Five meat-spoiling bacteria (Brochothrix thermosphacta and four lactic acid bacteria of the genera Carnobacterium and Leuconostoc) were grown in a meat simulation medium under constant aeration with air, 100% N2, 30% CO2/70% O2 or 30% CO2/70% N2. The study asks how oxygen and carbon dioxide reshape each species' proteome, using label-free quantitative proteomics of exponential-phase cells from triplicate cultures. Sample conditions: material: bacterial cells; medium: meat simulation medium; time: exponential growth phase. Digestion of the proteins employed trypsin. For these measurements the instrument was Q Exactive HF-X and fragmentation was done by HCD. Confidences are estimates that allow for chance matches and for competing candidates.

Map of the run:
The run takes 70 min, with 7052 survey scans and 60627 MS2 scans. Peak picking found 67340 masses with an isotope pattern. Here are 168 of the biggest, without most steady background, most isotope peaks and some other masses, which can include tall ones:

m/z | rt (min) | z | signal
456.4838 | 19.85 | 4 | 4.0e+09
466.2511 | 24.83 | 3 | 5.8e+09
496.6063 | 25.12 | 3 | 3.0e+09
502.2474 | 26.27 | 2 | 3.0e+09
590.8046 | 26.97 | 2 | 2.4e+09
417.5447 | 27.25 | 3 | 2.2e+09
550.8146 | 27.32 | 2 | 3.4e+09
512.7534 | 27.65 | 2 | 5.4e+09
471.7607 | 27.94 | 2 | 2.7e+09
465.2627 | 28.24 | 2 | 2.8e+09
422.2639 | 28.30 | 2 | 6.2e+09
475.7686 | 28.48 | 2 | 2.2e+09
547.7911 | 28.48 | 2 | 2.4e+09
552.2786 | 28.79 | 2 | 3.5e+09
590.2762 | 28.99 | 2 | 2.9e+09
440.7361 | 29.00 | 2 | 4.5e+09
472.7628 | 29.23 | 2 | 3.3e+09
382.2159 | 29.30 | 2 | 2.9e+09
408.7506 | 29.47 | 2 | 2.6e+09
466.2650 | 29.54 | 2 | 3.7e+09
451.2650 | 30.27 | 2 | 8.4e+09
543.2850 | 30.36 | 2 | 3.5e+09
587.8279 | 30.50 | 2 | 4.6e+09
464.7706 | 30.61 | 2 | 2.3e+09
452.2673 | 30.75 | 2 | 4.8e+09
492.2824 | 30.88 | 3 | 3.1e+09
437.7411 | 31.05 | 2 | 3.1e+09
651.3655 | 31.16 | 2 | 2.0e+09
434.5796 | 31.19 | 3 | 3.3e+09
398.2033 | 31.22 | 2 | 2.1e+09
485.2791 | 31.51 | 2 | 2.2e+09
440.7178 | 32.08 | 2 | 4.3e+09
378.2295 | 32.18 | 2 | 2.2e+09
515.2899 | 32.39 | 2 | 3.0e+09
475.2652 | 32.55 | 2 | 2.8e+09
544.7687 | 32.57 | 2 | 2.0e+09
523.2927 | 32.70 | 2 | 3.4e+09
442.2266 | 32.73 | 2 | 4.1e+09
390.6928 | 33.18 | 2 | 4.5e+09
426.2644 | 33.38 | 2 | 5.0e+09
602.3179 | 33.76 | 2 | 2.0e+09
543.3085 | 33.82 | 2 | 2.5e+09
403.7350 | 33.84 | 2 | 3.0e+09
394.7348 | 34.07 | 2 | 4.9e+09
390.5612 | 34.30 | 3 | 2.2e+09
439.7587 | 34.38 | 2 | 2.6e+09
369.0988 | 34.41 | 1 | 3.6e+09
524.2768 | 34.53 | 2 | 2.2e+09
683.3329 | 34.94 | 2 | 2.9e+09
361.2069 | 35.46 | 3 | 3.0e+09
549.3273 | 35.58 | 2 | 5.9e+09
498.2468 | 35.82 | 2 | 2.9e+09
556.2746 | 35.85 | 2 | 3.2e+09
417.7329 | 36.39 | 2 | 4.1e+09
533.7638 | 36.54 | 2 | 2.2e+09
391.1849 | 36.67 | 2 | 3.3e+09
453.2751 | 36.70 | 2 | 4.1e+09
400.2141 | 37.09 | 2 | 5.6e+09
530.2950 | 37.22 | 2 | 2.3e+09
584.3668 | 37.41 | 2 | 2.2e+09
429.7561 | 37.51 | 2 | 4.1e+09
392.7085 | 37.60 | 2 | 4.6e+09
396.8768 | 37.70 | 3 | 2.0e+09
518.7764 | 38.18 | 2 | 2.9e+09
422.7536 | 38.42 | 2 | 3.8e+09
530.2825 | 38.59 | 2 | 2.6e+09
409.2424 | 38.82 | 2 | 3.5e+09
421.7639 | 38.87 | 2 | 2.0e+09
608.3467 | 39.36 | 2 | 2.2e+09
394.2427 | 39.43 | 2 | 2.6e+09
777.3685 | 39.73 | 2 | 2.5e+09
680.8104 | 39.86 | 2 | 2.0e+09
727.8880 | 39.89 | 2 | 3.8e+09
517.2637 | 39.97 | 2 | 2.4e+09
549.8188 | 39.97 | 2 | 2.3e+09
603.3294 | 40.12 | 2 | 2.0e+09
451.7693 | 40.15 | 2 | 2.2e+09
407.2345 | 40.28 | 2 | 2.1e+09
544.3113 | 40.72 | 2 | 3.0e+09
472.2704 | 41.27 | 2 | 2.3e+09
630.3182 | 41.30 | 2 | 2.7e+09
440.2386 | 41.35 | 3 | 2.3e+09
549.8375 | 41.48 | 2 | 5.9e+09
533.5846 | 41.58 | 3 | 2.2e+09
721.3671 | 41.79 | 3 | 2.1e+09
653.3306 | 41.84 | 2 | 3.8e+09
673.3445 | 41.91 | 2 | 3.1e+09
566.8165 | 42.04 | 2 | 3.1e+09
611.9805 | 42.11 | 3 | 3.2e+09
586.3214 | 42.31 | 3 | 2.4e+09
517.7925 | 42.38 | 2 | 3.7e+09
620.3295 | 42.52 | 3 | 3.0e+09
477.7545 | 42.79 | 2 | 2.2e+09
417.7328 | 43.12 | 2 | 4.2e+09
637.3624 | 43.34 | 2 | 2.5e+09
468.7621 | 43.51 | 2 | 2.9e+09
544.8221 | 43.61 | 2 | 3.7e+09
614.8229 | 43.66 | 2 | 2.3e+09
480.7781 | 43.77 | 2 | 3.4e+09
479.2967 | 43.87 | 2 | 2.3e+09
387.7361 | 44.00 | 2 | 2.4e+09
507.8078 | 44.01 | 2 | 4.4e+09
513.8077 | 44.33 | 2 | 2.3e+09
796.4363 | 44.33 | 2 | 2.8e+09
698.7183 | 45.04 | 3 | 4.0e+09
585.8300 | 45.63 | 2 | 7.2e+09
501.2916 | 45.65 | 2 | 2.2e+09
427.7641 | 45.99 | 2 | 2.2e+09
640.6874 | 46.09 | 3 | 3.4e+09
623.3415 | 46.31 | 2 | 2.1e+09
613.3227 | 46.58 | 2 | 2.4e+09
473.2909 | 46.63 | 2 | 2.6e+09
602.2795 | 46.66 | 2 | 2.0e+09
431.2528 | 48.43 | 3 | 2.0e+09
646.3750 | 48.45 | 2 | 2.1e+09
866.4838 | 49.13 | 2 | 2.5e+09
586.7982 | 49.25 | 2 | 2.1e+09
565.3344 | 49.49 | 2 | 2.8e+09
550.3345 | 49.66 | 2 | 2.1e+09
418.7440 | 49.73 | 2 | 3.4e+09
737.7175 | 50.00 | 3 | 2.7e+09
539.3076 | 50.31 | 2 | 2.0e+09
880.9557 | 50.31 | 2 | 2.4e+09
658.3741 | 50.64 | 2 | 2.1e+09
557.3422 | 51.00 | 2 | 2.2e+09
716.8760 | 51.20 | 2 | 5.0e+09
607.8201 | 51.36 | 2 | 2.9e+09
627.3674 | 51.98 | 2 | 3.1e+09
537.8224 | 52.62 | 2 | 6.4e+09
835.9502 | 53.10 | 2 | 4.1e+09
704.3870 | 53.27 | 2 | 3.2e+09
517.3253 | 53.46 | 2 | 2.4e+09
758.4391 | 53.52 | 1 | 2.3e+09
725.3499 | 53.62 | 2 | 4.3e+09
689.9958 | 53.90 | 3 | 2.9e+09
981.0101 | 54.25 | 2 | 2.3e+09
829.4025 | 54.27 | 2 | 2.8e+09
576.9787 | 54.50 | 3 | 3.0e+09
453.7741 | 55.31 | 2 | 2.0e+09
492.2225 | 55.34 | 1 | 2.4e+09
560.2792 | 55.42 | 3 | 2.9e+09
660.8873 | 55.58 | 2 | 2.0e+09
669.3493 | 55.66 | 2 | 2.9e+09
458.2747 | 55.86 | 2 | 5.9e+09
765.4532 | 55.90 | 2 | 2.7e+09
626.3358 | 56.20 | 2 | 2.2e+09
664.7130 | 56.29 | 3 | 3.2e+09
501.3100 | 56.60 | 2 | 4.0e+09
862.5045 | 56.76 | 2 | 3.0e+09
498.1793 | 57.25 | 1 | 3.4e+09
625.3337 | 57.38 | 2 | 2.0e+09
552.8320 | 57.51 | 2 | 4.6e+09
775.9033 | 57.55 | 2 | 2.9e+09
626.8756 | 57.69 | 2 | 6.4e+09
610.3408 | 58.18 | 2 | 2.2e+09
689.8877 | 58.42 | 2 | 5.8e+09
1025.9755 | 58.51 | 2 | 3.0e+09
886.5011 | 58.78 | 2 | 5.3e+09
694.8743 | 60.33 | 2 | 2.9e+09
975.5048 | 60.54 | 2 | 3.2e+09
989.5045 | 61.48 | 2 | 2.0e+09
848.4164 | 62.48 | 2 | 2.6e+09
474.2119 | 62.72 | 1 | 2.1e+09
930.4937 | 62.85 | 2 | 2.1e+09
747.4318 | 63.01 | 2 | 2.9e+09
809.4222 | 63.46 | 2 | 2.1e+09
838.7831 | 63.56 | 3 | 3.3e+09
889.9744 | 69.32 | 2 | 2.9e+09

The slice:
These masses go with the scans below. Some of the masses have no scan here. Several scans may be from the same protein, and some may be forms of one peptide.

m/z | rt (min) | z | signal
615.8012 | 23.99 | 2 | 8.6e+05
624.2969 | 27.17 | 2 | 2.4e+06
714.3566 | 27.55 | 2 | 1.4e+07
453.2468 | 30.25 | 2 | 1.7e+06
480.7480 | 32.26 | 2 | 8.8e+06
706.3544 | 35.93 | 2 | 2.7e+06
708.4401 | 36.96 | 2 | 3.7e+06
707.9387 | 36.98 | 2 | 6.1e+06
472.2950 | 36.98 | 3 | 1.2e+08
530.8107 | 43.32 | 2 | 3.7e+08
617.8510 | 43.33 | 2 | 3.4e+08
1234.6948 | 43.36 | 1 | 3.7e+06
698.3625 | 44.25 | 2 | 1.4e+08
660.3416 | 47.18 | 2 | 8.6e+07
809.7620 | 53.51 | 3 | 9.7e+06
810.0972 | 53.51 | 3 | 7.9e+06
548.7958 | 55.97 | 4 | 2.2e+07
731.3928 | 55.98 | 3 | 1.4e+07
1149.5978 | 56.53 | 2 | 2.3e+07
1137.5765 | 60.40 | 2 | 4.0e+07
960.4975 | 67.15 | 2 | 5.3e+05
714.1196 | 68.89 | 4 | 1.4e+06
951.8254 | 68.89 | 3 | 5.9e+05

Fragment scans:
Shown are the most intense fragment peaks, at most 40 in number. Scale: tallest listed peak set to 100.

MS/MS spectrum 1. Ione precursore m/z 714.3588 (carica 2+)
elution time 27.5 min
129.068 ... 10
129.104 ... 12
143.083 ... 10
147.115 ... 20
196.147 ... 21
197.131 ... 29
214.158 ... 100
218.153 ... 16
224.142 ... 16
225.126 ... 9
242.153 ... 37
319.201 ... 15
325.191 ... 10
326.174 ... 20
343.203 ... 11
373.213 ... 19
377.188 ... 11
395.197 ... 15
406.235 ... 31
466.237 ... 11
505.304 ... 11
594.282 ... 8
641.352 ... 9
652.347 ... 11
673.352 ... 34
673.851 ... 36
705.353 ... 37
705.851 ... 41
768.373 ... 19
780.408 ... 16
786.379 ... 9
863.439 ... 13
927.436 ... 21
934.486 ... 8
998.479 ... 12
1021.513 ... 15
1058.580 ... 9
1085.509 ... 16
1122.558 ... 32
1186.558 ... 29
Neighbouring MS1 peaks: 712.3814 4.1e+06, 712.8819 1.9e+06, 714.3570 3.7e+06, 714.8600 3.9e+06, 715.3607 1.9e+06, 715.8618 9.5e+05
Best hit: QITSAM[Oxidation]QM[Oxidation]VSTAK
Est. probability: 0.99
From: ATP synthase gamma chain (atpG, A0AB35FXB7)
Annotation: 214.158 a2; 705.851 precursor-H2O 2+ iso1; 705.353 precursor-H2O 2+; 242.153 b2; 1122.558 y11-CH4SO; 406.235 y4; 1186.558 y11; 927.436 y8; 326.174 b3-NH3; 147.115 y1; 373.213 int ITSA; 218.153 y2; 1085.509 y10; 780.408 y7; 224.142 b2-H2O; 1021.513 y10-CH4SO; 319.201 y3; 863.439 y8-CH4SO; 129.104 y1-H2O; 998.479 y9; 652.347 y6; 505.304 y5; 343.203 b3; 325.191 b3-H2O; 225.126 b2-NH3

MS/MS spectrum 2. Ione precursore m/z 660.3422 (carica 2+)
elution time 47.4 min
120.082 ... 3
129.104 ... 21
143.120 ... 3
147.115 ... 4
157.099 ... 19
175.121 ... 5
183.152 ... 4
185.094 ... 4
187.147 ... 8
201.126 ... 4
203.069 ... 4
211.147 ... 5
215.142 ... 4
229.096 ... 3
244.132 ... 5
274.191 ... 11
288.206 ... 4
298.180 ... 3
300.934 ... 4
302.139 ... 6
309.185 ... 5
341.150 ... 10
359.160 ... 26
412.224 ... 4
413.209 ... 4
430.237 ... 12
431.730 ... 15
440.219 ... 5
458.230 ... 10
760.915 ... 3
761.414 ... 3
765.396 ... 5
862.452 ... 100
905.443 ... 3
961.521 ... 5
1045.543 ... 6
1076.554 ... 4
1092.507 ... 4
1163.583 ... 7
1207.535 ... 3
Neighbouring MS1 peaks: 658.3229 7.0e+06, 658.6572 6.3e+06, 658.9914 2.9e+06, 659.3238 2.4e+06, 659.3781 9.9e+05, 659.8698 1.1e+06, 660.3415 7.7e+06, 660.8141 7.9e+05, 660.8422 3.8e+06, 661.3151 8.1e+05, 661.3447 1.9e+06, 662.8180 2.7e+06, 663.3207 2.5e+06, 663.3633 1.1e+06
Best hit: GVSDVPSFNEIR
Est. probability: 0.99
From: ATP synthase gamma chain (atpG, A0AB35FXB7)
Annotation: 862.452 y7; 359.160 b4; 129.104 a2; 157.099 b2; 431.730 y7 2+; 430.237 a5; 341.150 b4-H2O; 458.230 b5; 1163.583 y10; 302.139 int VSD; 765.396 y6; 175.121 y1; 961.521 y8; 440.219 b5-H2O; 244.132 b3; 288.206 y2; 185.094 int PS; 1076.554 y9; 203.069 int SD; 120.082 F immonium

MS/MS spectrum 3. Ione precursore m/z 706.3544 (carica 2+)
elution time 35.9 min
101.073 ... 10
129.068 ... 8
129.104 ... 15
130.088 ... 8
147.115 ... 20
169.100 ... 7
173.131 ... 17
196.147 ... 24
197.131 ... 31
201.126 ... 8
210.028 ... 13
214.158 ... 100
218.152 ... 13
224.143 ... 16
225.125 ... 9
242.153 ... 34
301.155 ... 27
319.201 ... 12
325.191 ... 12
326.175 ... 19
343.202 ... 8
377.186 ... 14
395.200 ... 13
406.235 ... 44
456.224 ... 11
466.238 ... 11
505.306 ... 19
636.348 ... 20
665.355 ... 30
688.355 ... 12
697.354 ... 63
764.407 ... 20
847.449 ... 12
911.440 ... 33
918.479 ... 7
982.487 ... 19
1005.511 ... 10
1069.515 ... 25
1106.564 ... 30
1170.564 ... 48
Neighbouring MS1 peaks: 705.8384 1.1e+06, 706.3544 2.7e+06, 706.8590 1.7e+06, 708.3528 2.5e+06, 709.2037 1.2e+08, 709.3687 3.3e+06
Compared with scan 1, this peptide measures about 16.01 Da lighter. Shared peaks include that scan's b2, b3, y1, y2, y3, y4 and y5. Moved by the same mass: scan 1's y6 to 636.348, y7 to 764.407, y8 to 911.440, y9 to 982.487, y10 to 1069.515.
Best hit: QITSAM[Oxidation]QMVSTAK
Est. probability: 0.90
From: ATP synthase gamma chain (atpG, A0AB35FXB7)
Annotation: 214.158 a2; 697.354 precursor-H2O 2+; 1170.564 y11; 406.235 y4; 242.153 b2; 911.440 y8; 1106.564 y11-CH4SO; 1069.515 y10; 636.348 y6; 764.407 y7; 147.115 y1; 505.306 y5; 326.175 b3-NH3; 982.487 y9; 224.143 b2-H2O; 129.104 y1-H2O; 218.152 y2; 319.201 y3; 847.449 y8-CH4SO; 325.191 b3-H2O; 456.224 y8 2+; 1005.511 y10-CH4SO; 101.073 a1; 225.125 b2-NH3; 201.126 y2-NH3; 130.088 y1-NH3; 343.202 b3; 918.479 y9-CH4SO

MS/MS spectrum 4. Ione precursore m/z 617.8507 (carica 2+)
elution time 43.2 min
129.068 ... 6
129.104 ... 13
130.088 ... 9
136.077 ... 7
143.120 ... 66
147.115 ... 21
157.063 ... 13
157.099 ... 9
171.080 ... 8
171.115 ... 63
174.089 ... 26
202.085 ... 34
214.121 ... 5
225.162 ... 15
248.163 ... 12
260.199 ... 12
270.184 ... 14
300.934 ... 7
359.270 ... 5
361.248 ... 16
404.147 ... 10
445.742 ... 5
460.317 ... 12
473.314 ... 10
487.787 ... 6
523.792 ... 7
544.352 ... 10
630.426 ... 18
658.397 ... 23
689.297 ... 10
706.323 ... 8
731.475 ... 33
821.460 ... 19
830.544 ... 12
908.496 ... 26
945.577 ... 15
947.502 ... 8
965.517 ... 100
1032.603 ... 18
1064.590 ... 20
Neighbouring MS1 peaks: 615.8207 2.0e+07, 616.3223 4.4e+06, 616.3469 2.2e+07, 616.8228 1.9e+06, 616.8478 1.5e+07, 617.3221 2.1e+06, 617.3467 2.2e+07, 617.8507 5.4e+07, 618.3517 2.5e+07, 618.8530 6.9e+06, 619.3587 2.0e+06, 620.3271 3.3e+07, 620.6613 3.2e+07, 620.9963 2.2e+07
Best hit: GLVGSYNANVIK
Est. probability: 0.99
From: ATP synthase gamma chain (atpG, A0AB35FXB7)
Annotation: 965.517 y9; 143.120 a2; 171.115 b2; 908.496 y8; 658.397 y6; 147.115 y1; 1064.590 y10; 821.460 y7; 270.184 b3; 129.104 y1-H2O; 260.199 y2; 544.352 y5; 473.314 y4; 157.099 int VG; 130.088 y1-NH3; 947.502 y9-H2O; 523.792 y10-H2O 2+; 136.077 Y immonium; 445.742 y8-H2O 2+; 359.270 y3; 214.121 int NV

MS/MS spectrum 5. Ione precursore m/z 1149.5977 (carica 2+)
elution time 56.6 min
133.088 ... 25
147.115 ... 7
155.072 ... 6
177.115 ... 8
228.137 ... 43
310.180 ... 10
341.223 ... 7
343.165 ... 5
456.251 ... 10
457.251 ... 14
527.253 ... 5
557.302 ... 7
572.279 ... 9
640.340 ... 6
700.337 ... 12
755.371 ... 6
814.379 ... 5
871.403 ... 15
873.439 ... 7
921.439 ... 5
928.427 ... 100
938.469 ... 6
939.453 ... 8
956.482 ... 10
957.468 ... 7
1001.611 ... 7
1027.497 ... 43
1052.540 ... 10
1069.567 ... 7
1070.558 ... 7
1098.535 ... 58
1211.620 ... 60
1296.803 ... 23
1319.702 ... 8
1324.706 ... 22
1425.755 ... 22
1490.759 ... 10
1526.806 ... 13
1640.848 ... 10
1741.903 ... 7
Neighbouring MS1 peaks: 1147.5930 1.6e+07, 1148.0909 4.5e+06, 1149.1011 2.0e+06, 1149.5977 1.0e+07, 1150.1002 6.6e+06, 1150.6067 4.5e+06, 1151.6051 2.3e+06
Best hit: LNLDTTNTTILAVGGNGADFYK
Est. probability: 0.99
From: ATP synthase gamma chain (atpG, A0AB35FXB7)
Annotation: 928.427 y9; 1211.620 y12; 1098.535 y11; 228.137 b2; 1027.497 y10; 1425.755 y14; 1324.706 y13; 871.403 y8; 457.251 y3; 1526.806 y15; 700.337 y6; 1640.848 y16; 956.482 b9-H2O; 456.251 b4; 310.180 y2; 572.279 y4; 1741.903 y17; 557.302 b5; 1070.558 b10-NH3; 1069.567 b10-H2O; 341.223 b3; 873.439 b8; 957.468 b9-NH3; 147.115 y1; 755.371 b7-NH3; 640.340 b6-H2O; 343.165 int NLD; 814.379 y7

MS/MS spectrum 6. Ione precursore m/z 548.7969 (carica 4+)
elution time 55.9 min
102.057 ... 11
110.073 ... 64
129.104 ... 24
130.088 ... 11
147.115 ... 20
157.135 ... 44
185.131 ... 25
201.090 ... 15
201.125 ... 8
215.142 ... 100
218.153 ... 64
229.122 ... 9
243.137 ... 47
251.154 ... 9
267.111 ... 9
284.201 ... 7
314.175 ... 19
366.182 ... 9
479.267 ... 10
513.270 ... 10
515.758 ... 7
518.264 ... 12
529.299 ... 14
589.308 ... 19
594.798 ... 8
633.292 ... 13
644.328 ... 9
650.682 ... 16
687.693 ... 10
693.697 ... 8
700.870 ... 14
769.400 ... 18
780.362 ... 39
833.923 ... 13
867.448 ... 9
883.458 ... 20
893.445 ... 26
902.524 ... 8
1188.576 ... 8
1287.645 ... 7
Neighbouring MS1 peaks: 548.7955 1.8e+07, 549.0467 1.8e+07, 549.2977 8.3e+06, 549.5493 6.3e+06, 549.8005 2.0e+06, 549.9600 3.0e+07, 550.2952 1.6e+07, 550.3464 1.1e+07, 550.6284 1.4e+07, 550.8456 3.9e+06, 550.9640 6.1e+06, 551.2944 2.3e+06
Best hit: LEAIVEHLVSAHLFDNADAK
Est. probability: 0.99
From: ATP synthase gamma chain (atpG, A0AB35FXB7)
Annotation: 215.142 a2; 218.153 y2; 110.073 H immonium; 243.137 b2; 157.135 int AI-CO; 780.362 y7; 893.445 y8; 185.131 int AI; 129.104 y1-H2O; 147.115 y1; 883.458 y16 2+; 589.308 y16 3+; 314.175 b3; 769.400 y14 2+; 650.682 y18 3+; 201.090 int EA; 700.870 y13 2+; 833.923 y15 2+; 633.292 y6; 518.264 y5; 130.088 y1-NH3; 102.057 E immonium; 513.270 y14 3+; 479.267 int IVEH; 229.122 int VE; 251.154 int HL; 366.182 int VEH; 644.328 y12 2+; 267.111 int EH; 693.697 y19 3+; 594.798 y11 2+; 1188.576 y11; 201.125 y2-NH3; 284.201 int AIV; 515.758 y9 2+; 1287.645 y12

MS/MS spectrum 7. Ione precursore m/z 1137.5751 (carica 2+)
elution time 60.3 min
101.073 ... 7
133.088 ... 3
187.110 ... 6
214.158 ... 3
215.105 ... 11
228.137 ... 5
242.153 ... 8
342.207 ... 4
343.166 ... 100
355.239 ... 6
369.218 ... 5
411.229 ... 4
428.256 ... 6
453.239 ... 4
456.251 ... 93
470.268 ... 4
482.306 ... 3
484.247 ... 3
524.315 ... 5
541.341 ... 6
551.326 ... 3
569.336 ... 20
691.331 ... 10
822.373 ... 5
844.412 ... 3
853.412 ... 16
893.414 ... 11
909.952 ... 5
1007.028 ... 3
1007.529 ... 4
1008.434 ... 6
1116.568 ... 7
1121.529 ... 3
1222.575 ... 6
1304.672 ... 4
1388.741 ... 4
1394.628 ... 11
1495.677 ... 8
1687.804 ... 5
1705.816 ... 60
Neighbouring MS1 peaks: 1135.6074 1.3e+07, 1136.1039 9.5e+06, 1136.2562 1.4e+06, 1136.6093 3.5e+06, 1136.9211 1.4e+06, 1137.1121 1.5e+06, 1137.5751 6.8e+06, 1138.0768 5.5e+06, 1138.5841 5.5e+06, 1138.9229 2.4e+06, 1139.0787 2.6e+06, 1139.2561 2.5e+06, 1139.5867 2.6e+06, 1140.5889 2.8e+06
Best hit: DVQLLPLTGDTLDAMGGTEAEK
Est. probability: 0.99
From: ATP synthase gamma chain (atpG, A0AB35FXB7)
Annotation: 343.166 b3; 456.251 b4; 1705.816 y17; 569.336 b5; 853.412 y17 2+; 1394.628 y14; 893.414 y9; 215.105 b2; 691.331 y7; 1495.677 y15; 242.153 int QL; 101.073 Q immonium; 428.256 a4; 187.110 a2; 1008.434 y10; 1222.575 y12; 541.341 a5; 355.239 int QLL; 369.218 int PLTG; 822.373 y8; 909.952 y18 2+; 1687.804 y17-H2O; 228.137 int VQ; 1121.529 y11; 844.412 y17-H2O 2+; 484.247 int PLTGD; 551.326 b5-H2O; 214.158 int QL-CO

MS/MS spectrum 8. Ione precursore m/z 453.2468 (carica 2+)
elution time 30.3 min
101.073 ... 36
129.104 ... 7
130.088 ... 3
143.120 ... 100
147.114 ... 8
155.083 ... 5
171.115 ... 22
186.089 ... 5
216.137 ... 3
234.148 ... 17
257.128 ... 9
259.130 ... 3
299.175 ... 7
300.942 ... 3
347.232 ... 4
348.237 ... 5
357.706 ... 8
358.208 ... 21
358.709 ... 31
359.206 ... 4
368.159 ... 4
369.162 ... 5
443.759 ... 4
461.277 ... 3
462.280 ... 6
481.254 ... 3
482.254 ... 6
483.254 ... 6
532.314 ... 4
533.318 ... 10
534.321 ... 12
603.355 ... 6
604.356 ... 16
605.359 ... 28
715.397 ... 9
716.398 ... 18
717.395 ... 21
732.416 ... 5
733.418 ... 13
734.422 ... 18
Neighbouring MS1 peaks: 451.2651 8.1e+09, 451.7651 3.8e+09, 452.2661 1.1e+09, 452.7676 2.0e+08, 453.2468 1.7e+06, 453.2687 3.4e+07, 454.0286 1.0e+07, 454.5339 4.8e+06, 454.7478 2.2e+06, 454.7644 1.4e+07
Best hit: QTNALMAR via the M+1 peak
Est. probability: 0.40
From: ATP synthase gamma chain (atpG, A0AB35FXB7), if the peptide is right
Annotation: 101.073 a1

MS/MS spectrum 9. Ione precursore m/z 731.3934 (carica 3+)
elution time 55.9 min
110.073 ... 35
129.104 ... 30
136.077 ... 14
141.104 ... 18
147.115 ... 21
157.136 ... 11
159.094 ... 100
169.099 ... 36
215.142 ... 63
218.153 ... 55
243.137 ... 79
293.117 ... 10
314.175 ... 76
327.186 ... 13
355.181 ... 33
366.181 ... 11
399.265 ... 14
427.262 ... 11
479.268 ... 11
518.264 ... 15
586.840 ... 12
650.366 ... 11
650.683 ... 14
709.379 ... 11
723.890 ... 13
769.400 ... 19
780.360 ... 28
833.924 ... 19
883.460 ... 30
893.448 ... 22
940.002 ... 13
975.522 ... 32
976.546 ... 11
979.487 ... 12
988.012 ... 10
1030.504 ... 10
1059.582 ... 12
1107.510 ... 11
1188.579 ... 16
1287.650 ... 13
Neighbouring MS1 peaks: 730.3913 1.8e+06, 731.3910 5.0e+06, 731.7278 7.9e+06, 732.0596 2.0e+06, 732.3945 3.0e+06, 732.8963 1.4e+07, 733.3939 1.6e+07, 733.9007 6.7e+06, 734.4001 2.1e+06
Same neutral mass as scan 6, in a different charge state and at about the same time. The peaks in common include that scan's y7, y8, y11, y12, y14 2+, y15 2+, y16 2+ and y18 3+.
Best hit: LEAIVEHLVSAHLFDNADAK
Est. probability: 0.99
From: ATP synthase gamma chain (atpG, A0AB35FXB7)
Annotation: 243.137 b2; 314.175 b3; 215.142 a2; 218.153 y2; 110.073 H immonium; 975.522 y18 2+; 883.460 y16 2+; 129.104 y1-H2O; 780.360 y7; 893.448 y8; 147.115 y1; 769.400 y14 2+; 833.924 y15 2+; 1188.579 y11; 518.264 y5; 399.265 a4; 650.683 y18 3+; 1287.650 y12; 940.002 y17 2+; 427.262 b4; 650.366 b12 2+; 479.268 int IVEH; 366.181 int VEH; 1030.504 y9; 988.012 b18 2+

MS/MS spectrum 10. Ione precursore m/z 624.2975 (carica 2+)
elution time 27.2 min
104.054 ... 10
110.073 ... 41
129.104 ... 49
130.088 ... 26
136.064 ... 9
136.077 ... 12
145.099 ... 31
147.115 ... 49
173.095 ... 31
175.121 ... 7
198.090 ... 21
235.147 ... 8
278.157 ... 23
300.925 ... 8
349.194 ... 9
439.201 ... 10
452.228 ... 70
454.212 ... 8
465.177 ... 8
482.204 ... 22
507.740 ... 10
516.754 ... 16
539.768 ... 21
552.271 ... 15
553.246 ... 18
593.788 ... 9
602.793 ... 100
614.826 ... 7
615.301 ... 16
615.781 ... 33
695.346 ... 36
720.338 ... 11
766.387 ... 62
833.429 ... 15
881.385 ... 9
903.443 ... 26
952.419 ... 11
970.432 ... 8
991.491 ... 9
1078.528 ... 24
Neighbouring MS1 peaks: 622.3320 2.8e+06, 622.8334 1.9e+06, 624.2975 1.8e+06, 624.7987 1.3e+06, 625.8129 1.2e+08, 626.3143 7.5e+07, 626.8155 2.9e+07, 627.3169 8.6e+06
Best hit: [Carbamyl]-TAEHAASSTAMK
Est. probability: 0.90
From: ATP synthase gamma chain (atpG, A0AB35FXB7)
Annotation: 452.228 y9 2+; 766.387 y8; 129.104 y1-H2O; 147.115 y1; 110.073 H immonium; 695.346 y7; 615.781 precursor-NH3 2+; 145.099 int TA-CO; 173.095 int TA; 130.088 y1-NH3; 903.443 y9; 278.157 y2; 482.204 b4; 198.090 b2-H2O; 553.246 b5; 516.754 y10 2+; 552.271 y11 2+; 952.419 b10-H2O; 507.740 y10-H2O 2+; 104.054 M immonium; 881.385 b9-H2O; 349.194 y3; 970.432 b10; 454.212 a4

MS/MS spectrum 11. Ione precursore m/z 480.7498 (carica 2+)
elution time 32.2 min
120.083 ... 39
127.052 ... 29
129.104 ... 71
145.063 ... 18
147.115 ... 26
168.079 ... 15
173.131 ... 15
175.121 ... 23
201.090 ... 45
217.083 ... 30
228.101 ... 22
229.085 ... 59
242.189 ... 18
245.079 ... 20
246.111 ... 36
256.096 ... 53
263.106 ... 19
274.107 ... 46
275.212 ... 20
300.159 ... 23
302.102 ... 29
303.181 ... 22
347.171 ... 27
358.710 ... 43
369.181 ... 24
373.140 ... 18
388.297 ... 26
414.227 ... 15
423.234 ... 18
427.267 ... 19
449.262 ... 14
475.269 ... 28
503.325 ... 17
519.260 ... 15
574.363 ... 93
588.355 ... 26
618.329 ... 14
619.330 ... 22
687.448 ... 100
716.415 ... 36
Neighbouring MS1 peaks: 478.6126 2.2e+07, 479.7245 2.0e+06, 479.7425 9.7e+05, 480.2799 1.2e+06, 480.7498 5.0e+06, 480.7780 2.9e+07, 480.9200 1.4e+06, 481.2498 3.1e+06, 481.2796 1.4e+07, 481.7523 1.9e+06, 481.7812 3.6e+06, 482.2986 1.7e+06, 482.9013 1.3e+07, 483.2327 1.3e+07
Best hit: not identified

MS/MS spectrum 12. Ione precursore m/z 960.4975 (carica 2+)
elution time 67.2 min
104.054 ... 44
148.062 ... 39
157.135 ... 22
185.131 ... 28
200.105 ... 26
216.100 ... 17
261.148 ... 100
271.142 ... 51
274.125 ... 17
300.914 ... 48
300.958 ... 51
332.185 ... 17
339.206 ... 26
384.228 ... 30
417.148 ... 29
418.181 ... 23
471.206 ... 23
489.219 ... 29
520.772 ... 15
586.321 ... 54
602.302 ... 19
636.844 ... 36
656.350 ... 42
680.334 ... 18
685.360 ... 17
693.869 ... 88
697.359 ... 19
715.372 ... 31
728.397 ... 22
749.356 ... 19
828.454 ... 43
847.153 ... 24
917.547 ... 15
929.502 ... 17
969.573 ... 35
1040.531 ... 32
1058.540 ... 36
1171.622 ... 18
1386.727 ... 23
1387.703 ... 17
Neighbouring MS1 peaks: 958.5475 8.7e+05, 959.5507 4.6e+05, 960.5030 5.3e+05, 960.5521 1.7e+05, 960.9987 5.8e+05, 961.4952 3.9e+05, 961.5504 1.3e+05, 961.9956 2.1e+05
Best hit: QAAITTEITEITGGMAALE
Est. probability: 0.99
From: ATP synthase gamma chain (atpG, A0AB35FXB7)
Annotation: 261.148 y2; 586.321 b6; 271.142 b3; 104.054 M immonium; 828.454 b8; 148.062 y1; 1058.540 b10; 1040.531 b10-H2O; 715.372 b7; 384.228 b4; 185.131 int AI; 200.105 b2; 1386.727 b14; 157.135 int AI-CO; 697.359 b7-H2O; 749.356 y8; 1171.622 b11; 332.185 y3; 274.125 int MAA; 929.502 b9; 216.100 int TGG

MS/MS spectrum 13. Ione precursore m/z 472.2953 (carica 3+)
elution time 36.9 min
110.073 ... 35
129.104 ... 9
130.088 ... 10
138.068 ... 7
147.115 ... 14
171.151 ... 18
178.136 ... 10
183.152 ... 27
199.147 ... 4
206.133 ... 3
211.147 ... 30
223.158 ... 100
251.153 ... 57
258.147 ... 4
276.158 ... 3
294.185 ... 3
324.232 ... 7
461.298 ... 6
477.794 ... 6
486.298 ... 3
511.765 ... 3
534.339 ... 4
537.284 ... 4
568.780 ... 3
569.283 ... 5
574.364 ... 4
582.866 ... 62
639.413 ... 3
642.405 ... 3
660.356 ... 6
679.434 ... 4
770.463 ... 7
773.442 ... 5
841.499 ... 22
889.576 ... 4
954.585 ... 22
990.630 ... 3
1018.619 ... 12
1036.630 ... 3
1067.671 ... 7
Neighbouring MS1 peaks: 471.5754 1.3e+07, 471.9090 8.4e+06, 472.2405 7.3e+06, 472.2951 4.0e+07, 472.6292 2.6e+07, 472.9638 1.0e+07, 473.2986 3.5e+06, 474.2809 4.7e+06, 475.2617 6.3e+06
Best hit: HIPLIAQRPIEK
Est. probability: 0.99
From: ATP synthase gamma chain (atpG, A0AB35FXB7)
Annotation: 223.158 a2; 582.866 y10 2+; 251.153 b2; 110.073 H immonium; 211.147 int IP; 183.152 int IP-CO; 841.499 y7; 954.585 y8; 147.115 y1; 130.088 y1-NH3; 129.104 y1-H2O; 770.463 y6; 1067.671 y9; 324.232 int IPL; 461.298 b4; 477.794 y8 2+; 534.339 y9 2+; 258.147 y2-H2O; 679.434 int PLIAQR; 642.405 y5; 639.413 y11 2+; 486.298 y4; 276.158 y2

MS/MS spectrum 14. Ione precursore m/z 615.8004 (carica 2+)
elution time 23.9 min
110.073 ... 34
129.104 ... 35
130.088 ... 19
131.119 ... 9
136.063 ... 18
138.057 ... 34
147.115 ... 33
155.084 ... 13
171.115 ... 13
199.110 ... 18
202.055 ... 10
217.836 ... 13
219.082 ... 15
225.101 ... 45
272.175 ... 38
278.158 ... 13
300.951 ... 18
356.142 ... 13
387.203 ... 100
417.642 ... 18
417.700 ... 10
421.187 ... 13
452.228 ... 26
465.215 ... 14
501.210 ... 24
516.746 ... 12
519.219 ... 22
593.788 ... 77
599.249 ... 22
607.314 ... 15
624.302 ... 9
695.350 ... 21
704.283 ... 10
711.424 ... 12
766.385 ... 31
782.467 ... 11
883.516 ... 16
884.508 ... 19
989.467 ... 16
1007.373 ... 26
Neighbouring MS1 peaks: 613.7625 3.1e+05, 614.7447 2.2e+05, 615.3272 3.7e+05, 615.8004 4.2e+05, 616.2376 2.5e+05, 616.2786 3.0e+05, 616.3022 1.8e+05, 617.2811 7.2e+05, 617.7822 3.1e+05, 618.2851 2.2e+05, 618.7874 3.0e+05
Relative to scan 10, this peptide measures about 16.99 Da lighter. Recurring here: that scan's y1, y2, y7, y8, y9 2+ and y10 2+. Moved by the same mass: that scan's b4 to 465.215.
Best hit: [Delta:H(2)C(2)]-TAEHAASSTAMK
Est. probability: 0.85
From: ATP synthase gamma chain (atpG, A0AB35FXB7)
Annotation: 129.104 y1-H2O; 110.073 H immonium; 147.115 y1; 766.385 y8; 452.228 y9 2+; 695.350 y7; 130.088 y1-NH3; 199.110 b2; 465.215 b4; 278.158 y2; 171.115 a2; 516.746 y10 2+; 624.302 y6

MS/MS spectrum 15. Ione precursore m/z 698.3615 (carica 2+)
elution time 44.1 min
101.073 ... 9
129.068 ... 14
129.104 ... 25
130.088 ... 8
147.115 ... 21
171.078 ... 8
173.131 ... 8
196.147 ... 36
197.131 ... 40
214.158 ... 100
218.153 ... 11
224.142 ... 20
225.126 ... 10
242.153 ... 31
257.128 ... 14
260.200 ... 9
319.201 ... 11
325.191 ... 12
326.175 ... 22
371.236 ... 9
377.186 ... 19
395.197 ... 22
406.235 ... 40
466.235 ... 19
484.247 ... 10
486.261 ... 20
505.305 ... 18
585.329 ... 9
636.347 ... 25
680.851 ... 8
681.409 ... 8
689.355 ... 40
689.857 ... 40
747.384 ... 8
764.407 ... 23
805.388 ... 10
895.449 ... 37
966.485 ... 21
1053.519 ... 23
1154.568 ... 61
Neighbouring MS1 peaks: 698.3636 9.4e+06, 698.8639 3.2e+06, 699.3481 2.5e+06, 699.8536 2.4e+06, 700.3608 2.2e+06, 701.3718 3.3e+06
Relative to scan 3, the neutral mass is about 15.99 Da lighter. Recurring here: that scan's b2, y1, y2, y3, y4, y5, y6 and y7. Shifted by that mass: that scan's y8 to 895.449, y9 to 966.485, y10 to 1053.519, y11 to 1154.568.
Best hit: QITSAMQMVSTAK
Est. probability: 0.99
From: ATP synthase gamma chain (atpG, A0AB35FXB7)
Annotation: 214.158 a2; 1154.568 y11; 689.857 precursor-H2O 2+ iso1; 689.355 precursor-H2O 2+; 406.235 y4; 895.449 y8; 242.153 b2; 129.104 y1-H2O; 636.347 y6; 764.407 y7; 1053.519 y10; 326.175 b3-NH3; 147.115 y1; 966.485 y9; 224.142 b2-H2O; 505.305 y5; 325.191 b3-H2O; 218.153 y2; 319.201 y3; 484.247 b5-NH3; 225.126 b2-NH3; 101.073 a1; 747.384 y7-NH3; 130.088 y1-NH3

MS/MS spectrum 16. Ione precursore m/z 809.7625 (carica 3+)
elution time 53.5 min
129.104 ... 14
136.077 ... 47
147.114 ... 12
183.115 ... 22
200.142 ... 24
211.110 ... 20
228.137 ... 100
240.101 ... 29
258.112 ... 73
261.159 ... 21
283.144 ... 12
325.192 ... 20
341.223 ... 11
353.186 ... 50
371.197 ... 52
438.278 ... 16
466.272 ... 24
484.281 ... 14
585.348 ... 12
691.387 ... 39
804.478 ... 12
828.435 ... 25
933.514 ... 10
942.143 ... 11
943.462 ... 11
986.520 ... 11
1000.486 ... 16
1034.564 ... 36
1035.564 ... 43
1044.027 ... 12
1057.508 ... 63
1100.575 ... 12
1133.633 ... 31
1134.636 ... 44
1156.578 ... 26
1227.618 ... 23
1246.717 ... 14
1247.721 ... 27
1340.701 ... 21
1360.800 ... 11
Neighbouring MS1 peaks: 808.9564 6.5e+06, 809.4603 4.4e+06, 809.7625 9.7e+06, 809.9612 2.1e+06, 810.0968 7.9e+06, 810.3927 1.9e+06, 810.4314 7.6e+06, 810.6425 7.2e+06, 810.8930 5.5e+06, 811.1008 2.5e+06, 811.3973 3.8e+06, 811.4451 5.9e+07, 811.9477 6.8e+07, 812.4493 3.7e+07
Compared with scan 5, the neutral mass is about 129.08 Da heavier. Recurring here: scan 5's b2, b3 and y1. Shifted by that mass: scan 5's y7 to 943.462 (y8 here), y8 to 1000.486 (y9 here), y9 to 1057.508 (y10 here), y10 to 1156.578 (y11 here), y11 to 1227.618 (y12 here).
Best hit: LNLDTTNTTILAVGGN[Deamidated]GADFYKK
Est. probability: 0.98
From: ATP synthase gamma chain (atpG, A0AB35FXB7)
Annotation: 228.137 b2; 1057.508 y10; 136.077 Y immonium; 1156.578 y11; 828.435 y7; 200.142 a2; 1227.618 y12; 1340.701 y13; 211.110 b2-NH3; 438.278 y3; 1000.486 y9; 129.104 y1-H2O; 147.114 y1; 585.348 y4; 1100.575 y21 2+; 1044.027 y20 2+; 943.462 y8; 341.223 b3; 986.520 y19 2+

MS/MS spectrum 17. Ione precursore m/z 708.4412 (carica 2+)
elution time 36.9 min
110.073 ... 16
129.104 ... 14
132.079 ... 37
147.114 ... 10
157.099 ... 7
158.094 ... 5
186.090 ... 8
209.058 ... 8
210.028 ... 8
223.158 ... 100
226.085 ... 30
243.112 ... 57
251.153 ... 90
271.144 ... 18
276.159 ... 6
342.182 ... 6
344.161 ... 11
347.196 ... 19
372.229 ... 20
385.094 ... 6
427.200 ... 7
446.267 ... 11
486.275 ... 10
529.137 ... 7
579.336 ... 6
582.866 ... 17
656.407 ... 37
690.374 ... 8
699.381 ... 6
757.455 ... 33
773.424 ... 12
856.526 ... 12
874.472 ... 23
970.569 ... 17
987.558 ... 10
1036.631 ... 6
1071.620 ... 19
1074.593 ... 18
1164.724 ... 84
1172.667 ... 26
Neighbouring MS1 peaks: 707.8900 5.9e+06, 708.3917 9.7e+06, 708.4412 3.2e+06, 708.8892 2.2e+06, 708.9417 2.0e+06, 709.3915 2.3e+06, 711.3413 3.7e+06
Best hit: HIPLIAQRPIEK via the M+1 peak
Est. probability: 0.50
From: ATP synthase gamma chain (atpG, A0AB35FXB7), if the peptide is right
Annotation: 223.158 a2; 251.153 b2; 1164.724 y10; 582.866 y10 2+; 110.073 H immonium; 129.104 y1-H2O; 147.114 y1; 276.159 y2

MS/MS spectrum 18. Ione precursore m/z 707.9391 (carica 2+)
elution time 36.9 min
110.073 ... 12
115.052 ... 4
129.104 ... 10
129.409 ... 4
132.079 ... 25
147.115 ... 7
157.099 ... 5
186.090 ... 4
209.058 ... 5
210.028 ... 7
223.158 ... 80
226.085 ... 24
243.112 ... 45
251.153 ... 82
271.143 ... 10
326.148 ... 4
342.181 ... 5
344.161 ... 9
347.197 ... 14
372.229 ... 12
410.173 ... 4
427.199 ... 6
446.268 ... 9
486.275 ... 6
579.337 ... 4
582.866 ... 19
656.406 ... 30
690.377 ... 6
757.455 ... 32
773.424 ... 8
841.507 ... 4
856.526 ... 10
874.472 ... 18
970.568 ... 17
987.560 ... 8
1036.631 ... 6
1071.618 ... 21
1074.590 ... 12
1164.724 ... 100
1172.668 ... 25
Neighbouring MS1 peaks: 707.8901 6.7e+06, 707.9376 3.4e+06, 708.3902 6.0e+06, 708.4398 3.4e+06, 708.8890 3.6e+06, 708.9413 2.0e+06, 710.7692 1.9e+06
The same neutral mass as scan 13, in a different charge state and at about the same time. The peaks in common include that scan's b2, y1 and y10 2+.
Best hit: HIPLIAQRPIEK
Est. probability: 0.60
From: ATP synthase gamma chain (atpG, A0AB35FXB7), if the peptide is right
Annotation: 1164.724 y10; 251.153 b2; 223.158 a2; 582.866 y10 2+; 110.073 H immonium; 129.104 y1-H2O; 147.115 y1

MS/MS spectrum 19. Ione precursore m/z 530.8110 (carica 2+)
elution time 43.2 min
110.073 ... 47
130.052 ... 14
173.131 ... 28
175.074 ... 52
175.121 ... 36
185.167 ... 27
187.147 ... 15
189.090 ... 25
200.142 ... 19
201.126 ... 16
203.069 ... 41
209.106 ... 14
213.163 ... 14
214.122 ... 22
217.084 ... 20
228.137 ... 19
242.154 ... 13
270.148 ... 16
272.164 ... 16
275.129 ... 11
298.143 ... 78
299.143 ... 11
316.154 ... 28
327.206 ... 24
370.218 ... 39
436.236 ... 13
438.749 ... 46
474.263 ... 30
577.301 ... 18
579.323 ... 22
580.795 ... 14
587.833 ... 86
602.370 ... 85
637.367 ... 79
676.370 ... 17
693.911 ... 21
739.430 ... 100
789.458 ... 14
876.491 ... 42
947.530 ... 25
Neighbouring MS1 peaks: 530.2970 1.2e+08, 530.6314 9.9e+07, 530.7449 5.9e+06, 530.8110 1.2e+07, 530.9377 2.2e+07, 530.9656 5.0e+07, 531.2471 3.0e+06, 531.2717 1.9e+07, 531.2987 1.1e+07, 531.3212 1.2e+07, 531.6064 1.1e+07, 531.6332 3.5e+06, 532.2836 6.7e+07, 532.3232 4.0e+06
Best hit: TGILVVTSDR
Est. probability: 0.90
From: ATP synthase gamma chain (atpG, A0AB35FXB7)
Annotation: 175.121 y1; 577.301 y5; 676.370 y6; 272.164 b3; 789.458 y7
Further peaks fit a co-eluting peptide: DSLVNLAHHGASVIR/3 at m/z 530.30, with 203.069 b2; 316.154 b3; 602.370 y6; 739.430 y7; 876.491 y8; 947.530 y9

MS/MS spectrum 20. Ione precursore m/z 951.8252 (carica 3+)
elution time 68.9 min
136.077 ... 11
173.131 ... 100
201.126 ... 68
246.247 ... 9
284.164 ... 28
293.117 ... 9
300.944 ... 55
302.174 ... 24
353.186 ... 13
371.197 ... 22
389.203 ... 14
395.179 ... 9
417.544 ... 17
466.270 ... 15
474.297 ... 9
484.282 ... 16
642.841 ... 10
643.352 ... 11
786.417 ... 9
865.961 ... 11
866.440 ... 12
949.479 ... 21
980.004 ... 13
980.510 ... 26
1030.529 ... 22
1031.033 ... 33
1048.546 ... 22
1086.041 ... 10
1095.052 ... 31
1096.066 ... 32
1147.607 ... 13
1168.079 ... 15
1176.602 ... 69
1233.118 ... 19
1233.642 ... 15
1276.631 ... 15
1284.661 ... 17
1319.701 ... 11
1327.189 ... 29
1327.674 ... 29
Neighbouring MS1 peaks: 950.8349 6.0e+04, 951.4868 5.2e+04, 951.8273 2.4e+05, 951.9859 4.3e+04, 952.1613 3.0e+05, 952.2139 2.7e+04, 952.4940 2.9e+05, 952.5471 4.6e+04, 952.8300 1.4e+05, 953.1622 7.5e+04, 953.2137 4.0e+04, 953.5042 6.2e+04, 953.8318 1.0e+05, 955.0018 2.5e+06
Best hit: TVTSLYETEVFDALHVVYNHFVNR
Est. probability: 0.90
From: ATP synthase gamma chain (atpG, A0AB35FXB7)
Annotation: 173.131 a2; 1176.602 y19 2+; 201.126 b2; 1031.033 y17 2+ iso1; 1095.052 y18 2+; 1327.189 y22 2+; 284.164 b3-H2O; 980.510 y16 2+ iso1; 302.174 b3; 371.197 b4-H2O; 1030.529 y17 2+; 1048.546 y8; 949.479 y7; 1233.118 y20 2+; 1284.661 y10; 484.282 b5-H2O; 1168.079 y19-NH3 2+; 1276.631 y21 2+; 389.203 b4; 980.004 y16 2+; 1147.607 y9; 865.961 y14 2+; 136.077 Y immonium; 642.841 y10 2+; 1086.041 y18-H2O 2+; 786.417 y6; 293.117 int YE

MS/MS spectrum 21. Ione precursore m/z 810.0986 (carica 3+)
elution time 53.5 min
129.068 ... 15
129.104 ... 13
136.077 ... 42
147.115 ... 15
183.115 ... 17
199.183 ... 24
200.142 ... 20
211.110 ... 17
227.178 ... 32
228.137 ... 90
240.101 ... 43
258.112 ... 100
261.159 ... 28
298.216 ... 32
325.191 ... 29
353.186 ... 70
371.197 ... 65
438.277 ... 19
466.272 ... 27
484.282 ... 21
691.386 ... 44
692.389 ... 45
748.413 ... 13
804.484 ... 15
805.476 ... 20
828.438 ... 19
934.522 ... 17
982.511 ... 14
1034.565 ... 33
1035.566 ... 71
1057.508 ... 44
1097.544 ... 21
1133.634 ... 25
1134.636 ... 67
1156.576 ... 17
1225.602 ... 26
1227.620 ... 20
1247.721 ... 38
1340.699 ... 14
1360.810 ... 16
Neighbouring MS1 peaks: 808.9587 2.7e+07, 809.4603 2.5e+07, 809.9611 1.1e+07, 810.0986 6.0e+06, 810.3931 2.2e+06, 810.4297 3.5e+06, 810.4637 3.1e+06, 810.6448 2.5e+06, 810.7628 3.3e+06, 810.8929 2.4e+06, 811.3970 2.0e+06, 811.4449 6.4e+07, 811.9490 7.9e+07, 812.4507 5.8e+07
Best hit: LNLDTTNTTILAVGGN[Deamidated]GADFYKK via the M+1 peak
Est. probability: 0.40
From: ATP synthase gamma chain (atpG, A0AB35FXB7), if the peptide is right
Annotation: 228.137 b2; 1057.508 y10; 136.077 Y immonium; 298.216 int ILA; 200.142 a2; 1227.620 y12; 438.277 y3; 828.438 y7; 211.110 b2-NH3; 1156.576 y11; 147.115 y1; 1340.699 y13; 129.104 y1-H2O

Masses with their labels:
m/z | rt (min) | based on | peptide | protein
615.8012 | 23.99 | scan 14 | [Delta:H(2)C(2)]-TAEHAASSTAMK | atpG
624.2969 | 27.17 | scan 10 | [Carbamyl]-TAEHAASSTAMK | atpG
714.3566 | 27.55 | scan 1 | QITSAM[Oxidation]QM[Oxidation]VSTAK | atpG
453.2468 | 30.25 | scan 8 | QTNALMAR via the M+1 peak (only a guess) | atpG, if the peptide is right
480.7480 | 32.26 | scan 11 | unlabelled | -
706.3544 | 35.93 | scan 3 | QITSAM[Oxidation]QMVSTAK | atpG
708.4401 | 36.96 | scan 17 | HIPLIAQRPIEK via the M+1 peak (only a guess) | atpG, if the peptide is right
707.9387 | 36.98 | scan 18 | HIPLIAQRPIEK (uncertain) | atpG, if the peptide is right
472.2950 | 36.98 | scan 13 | HIPLIAQRPIEK | atpG
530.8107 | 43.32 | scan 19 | TGILVVTSDR | atpG
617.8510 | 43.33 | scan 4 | GLVGSYNANVIK | atpG
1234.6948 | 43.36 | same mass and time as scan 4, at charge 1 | GLVGSYNANVIK | atpG
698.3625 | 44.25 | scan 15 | QITSAMQMVSTAK | atpG
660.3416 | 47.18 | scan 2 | GVSDVPSFNEIR | atpG
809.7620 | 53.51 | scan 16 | LNLDTTNTTILAVGGN[Deamidated]GADFYKK | atpG
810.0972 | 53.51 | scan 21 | LNLDTTNTTILAVGGN[Deamidated]GADFYKK via the M+1 peak (only a guess) | atpG, if the peptide is right
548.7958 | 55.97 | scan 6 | LEAIVEHLVSAHLFDNADAK | atpG
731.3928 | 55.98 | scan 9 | LEAIVEHLVSAHLFDNADAK | atpG
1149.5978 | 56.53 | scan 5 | LNLDTTNTTILAVGGNGADFYK | atpG
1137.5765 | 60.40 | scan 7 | DVQLLPLTGDTLDAMGGTEAEK | atpG
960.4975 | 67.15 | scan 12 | QAAITTEITEITGGMAALE | atpG
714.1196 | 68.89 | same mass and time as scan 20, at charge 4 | TVTSLYETEVFDALHVVYNHFVNR | atpG
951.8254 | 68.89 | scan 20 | TVTSLYETEVFDALHVVYNHFVNR | atpG

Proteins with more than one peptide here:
- Scans 1, 2, 3, 4, 5, 6, 7, 9, 10, 12, 13, 14, 15, 16, 19 and 20: 12 peptides of ATP synthase gamma chain (atpG, A0AB35FXB7). These scans cover residues 19-31, 49-102, 111-133, 144-155, 160-183, 190-211, 251-262 and 284-302 of its 302 residues. Scans 8, 17, 18 and 21 may belong here too.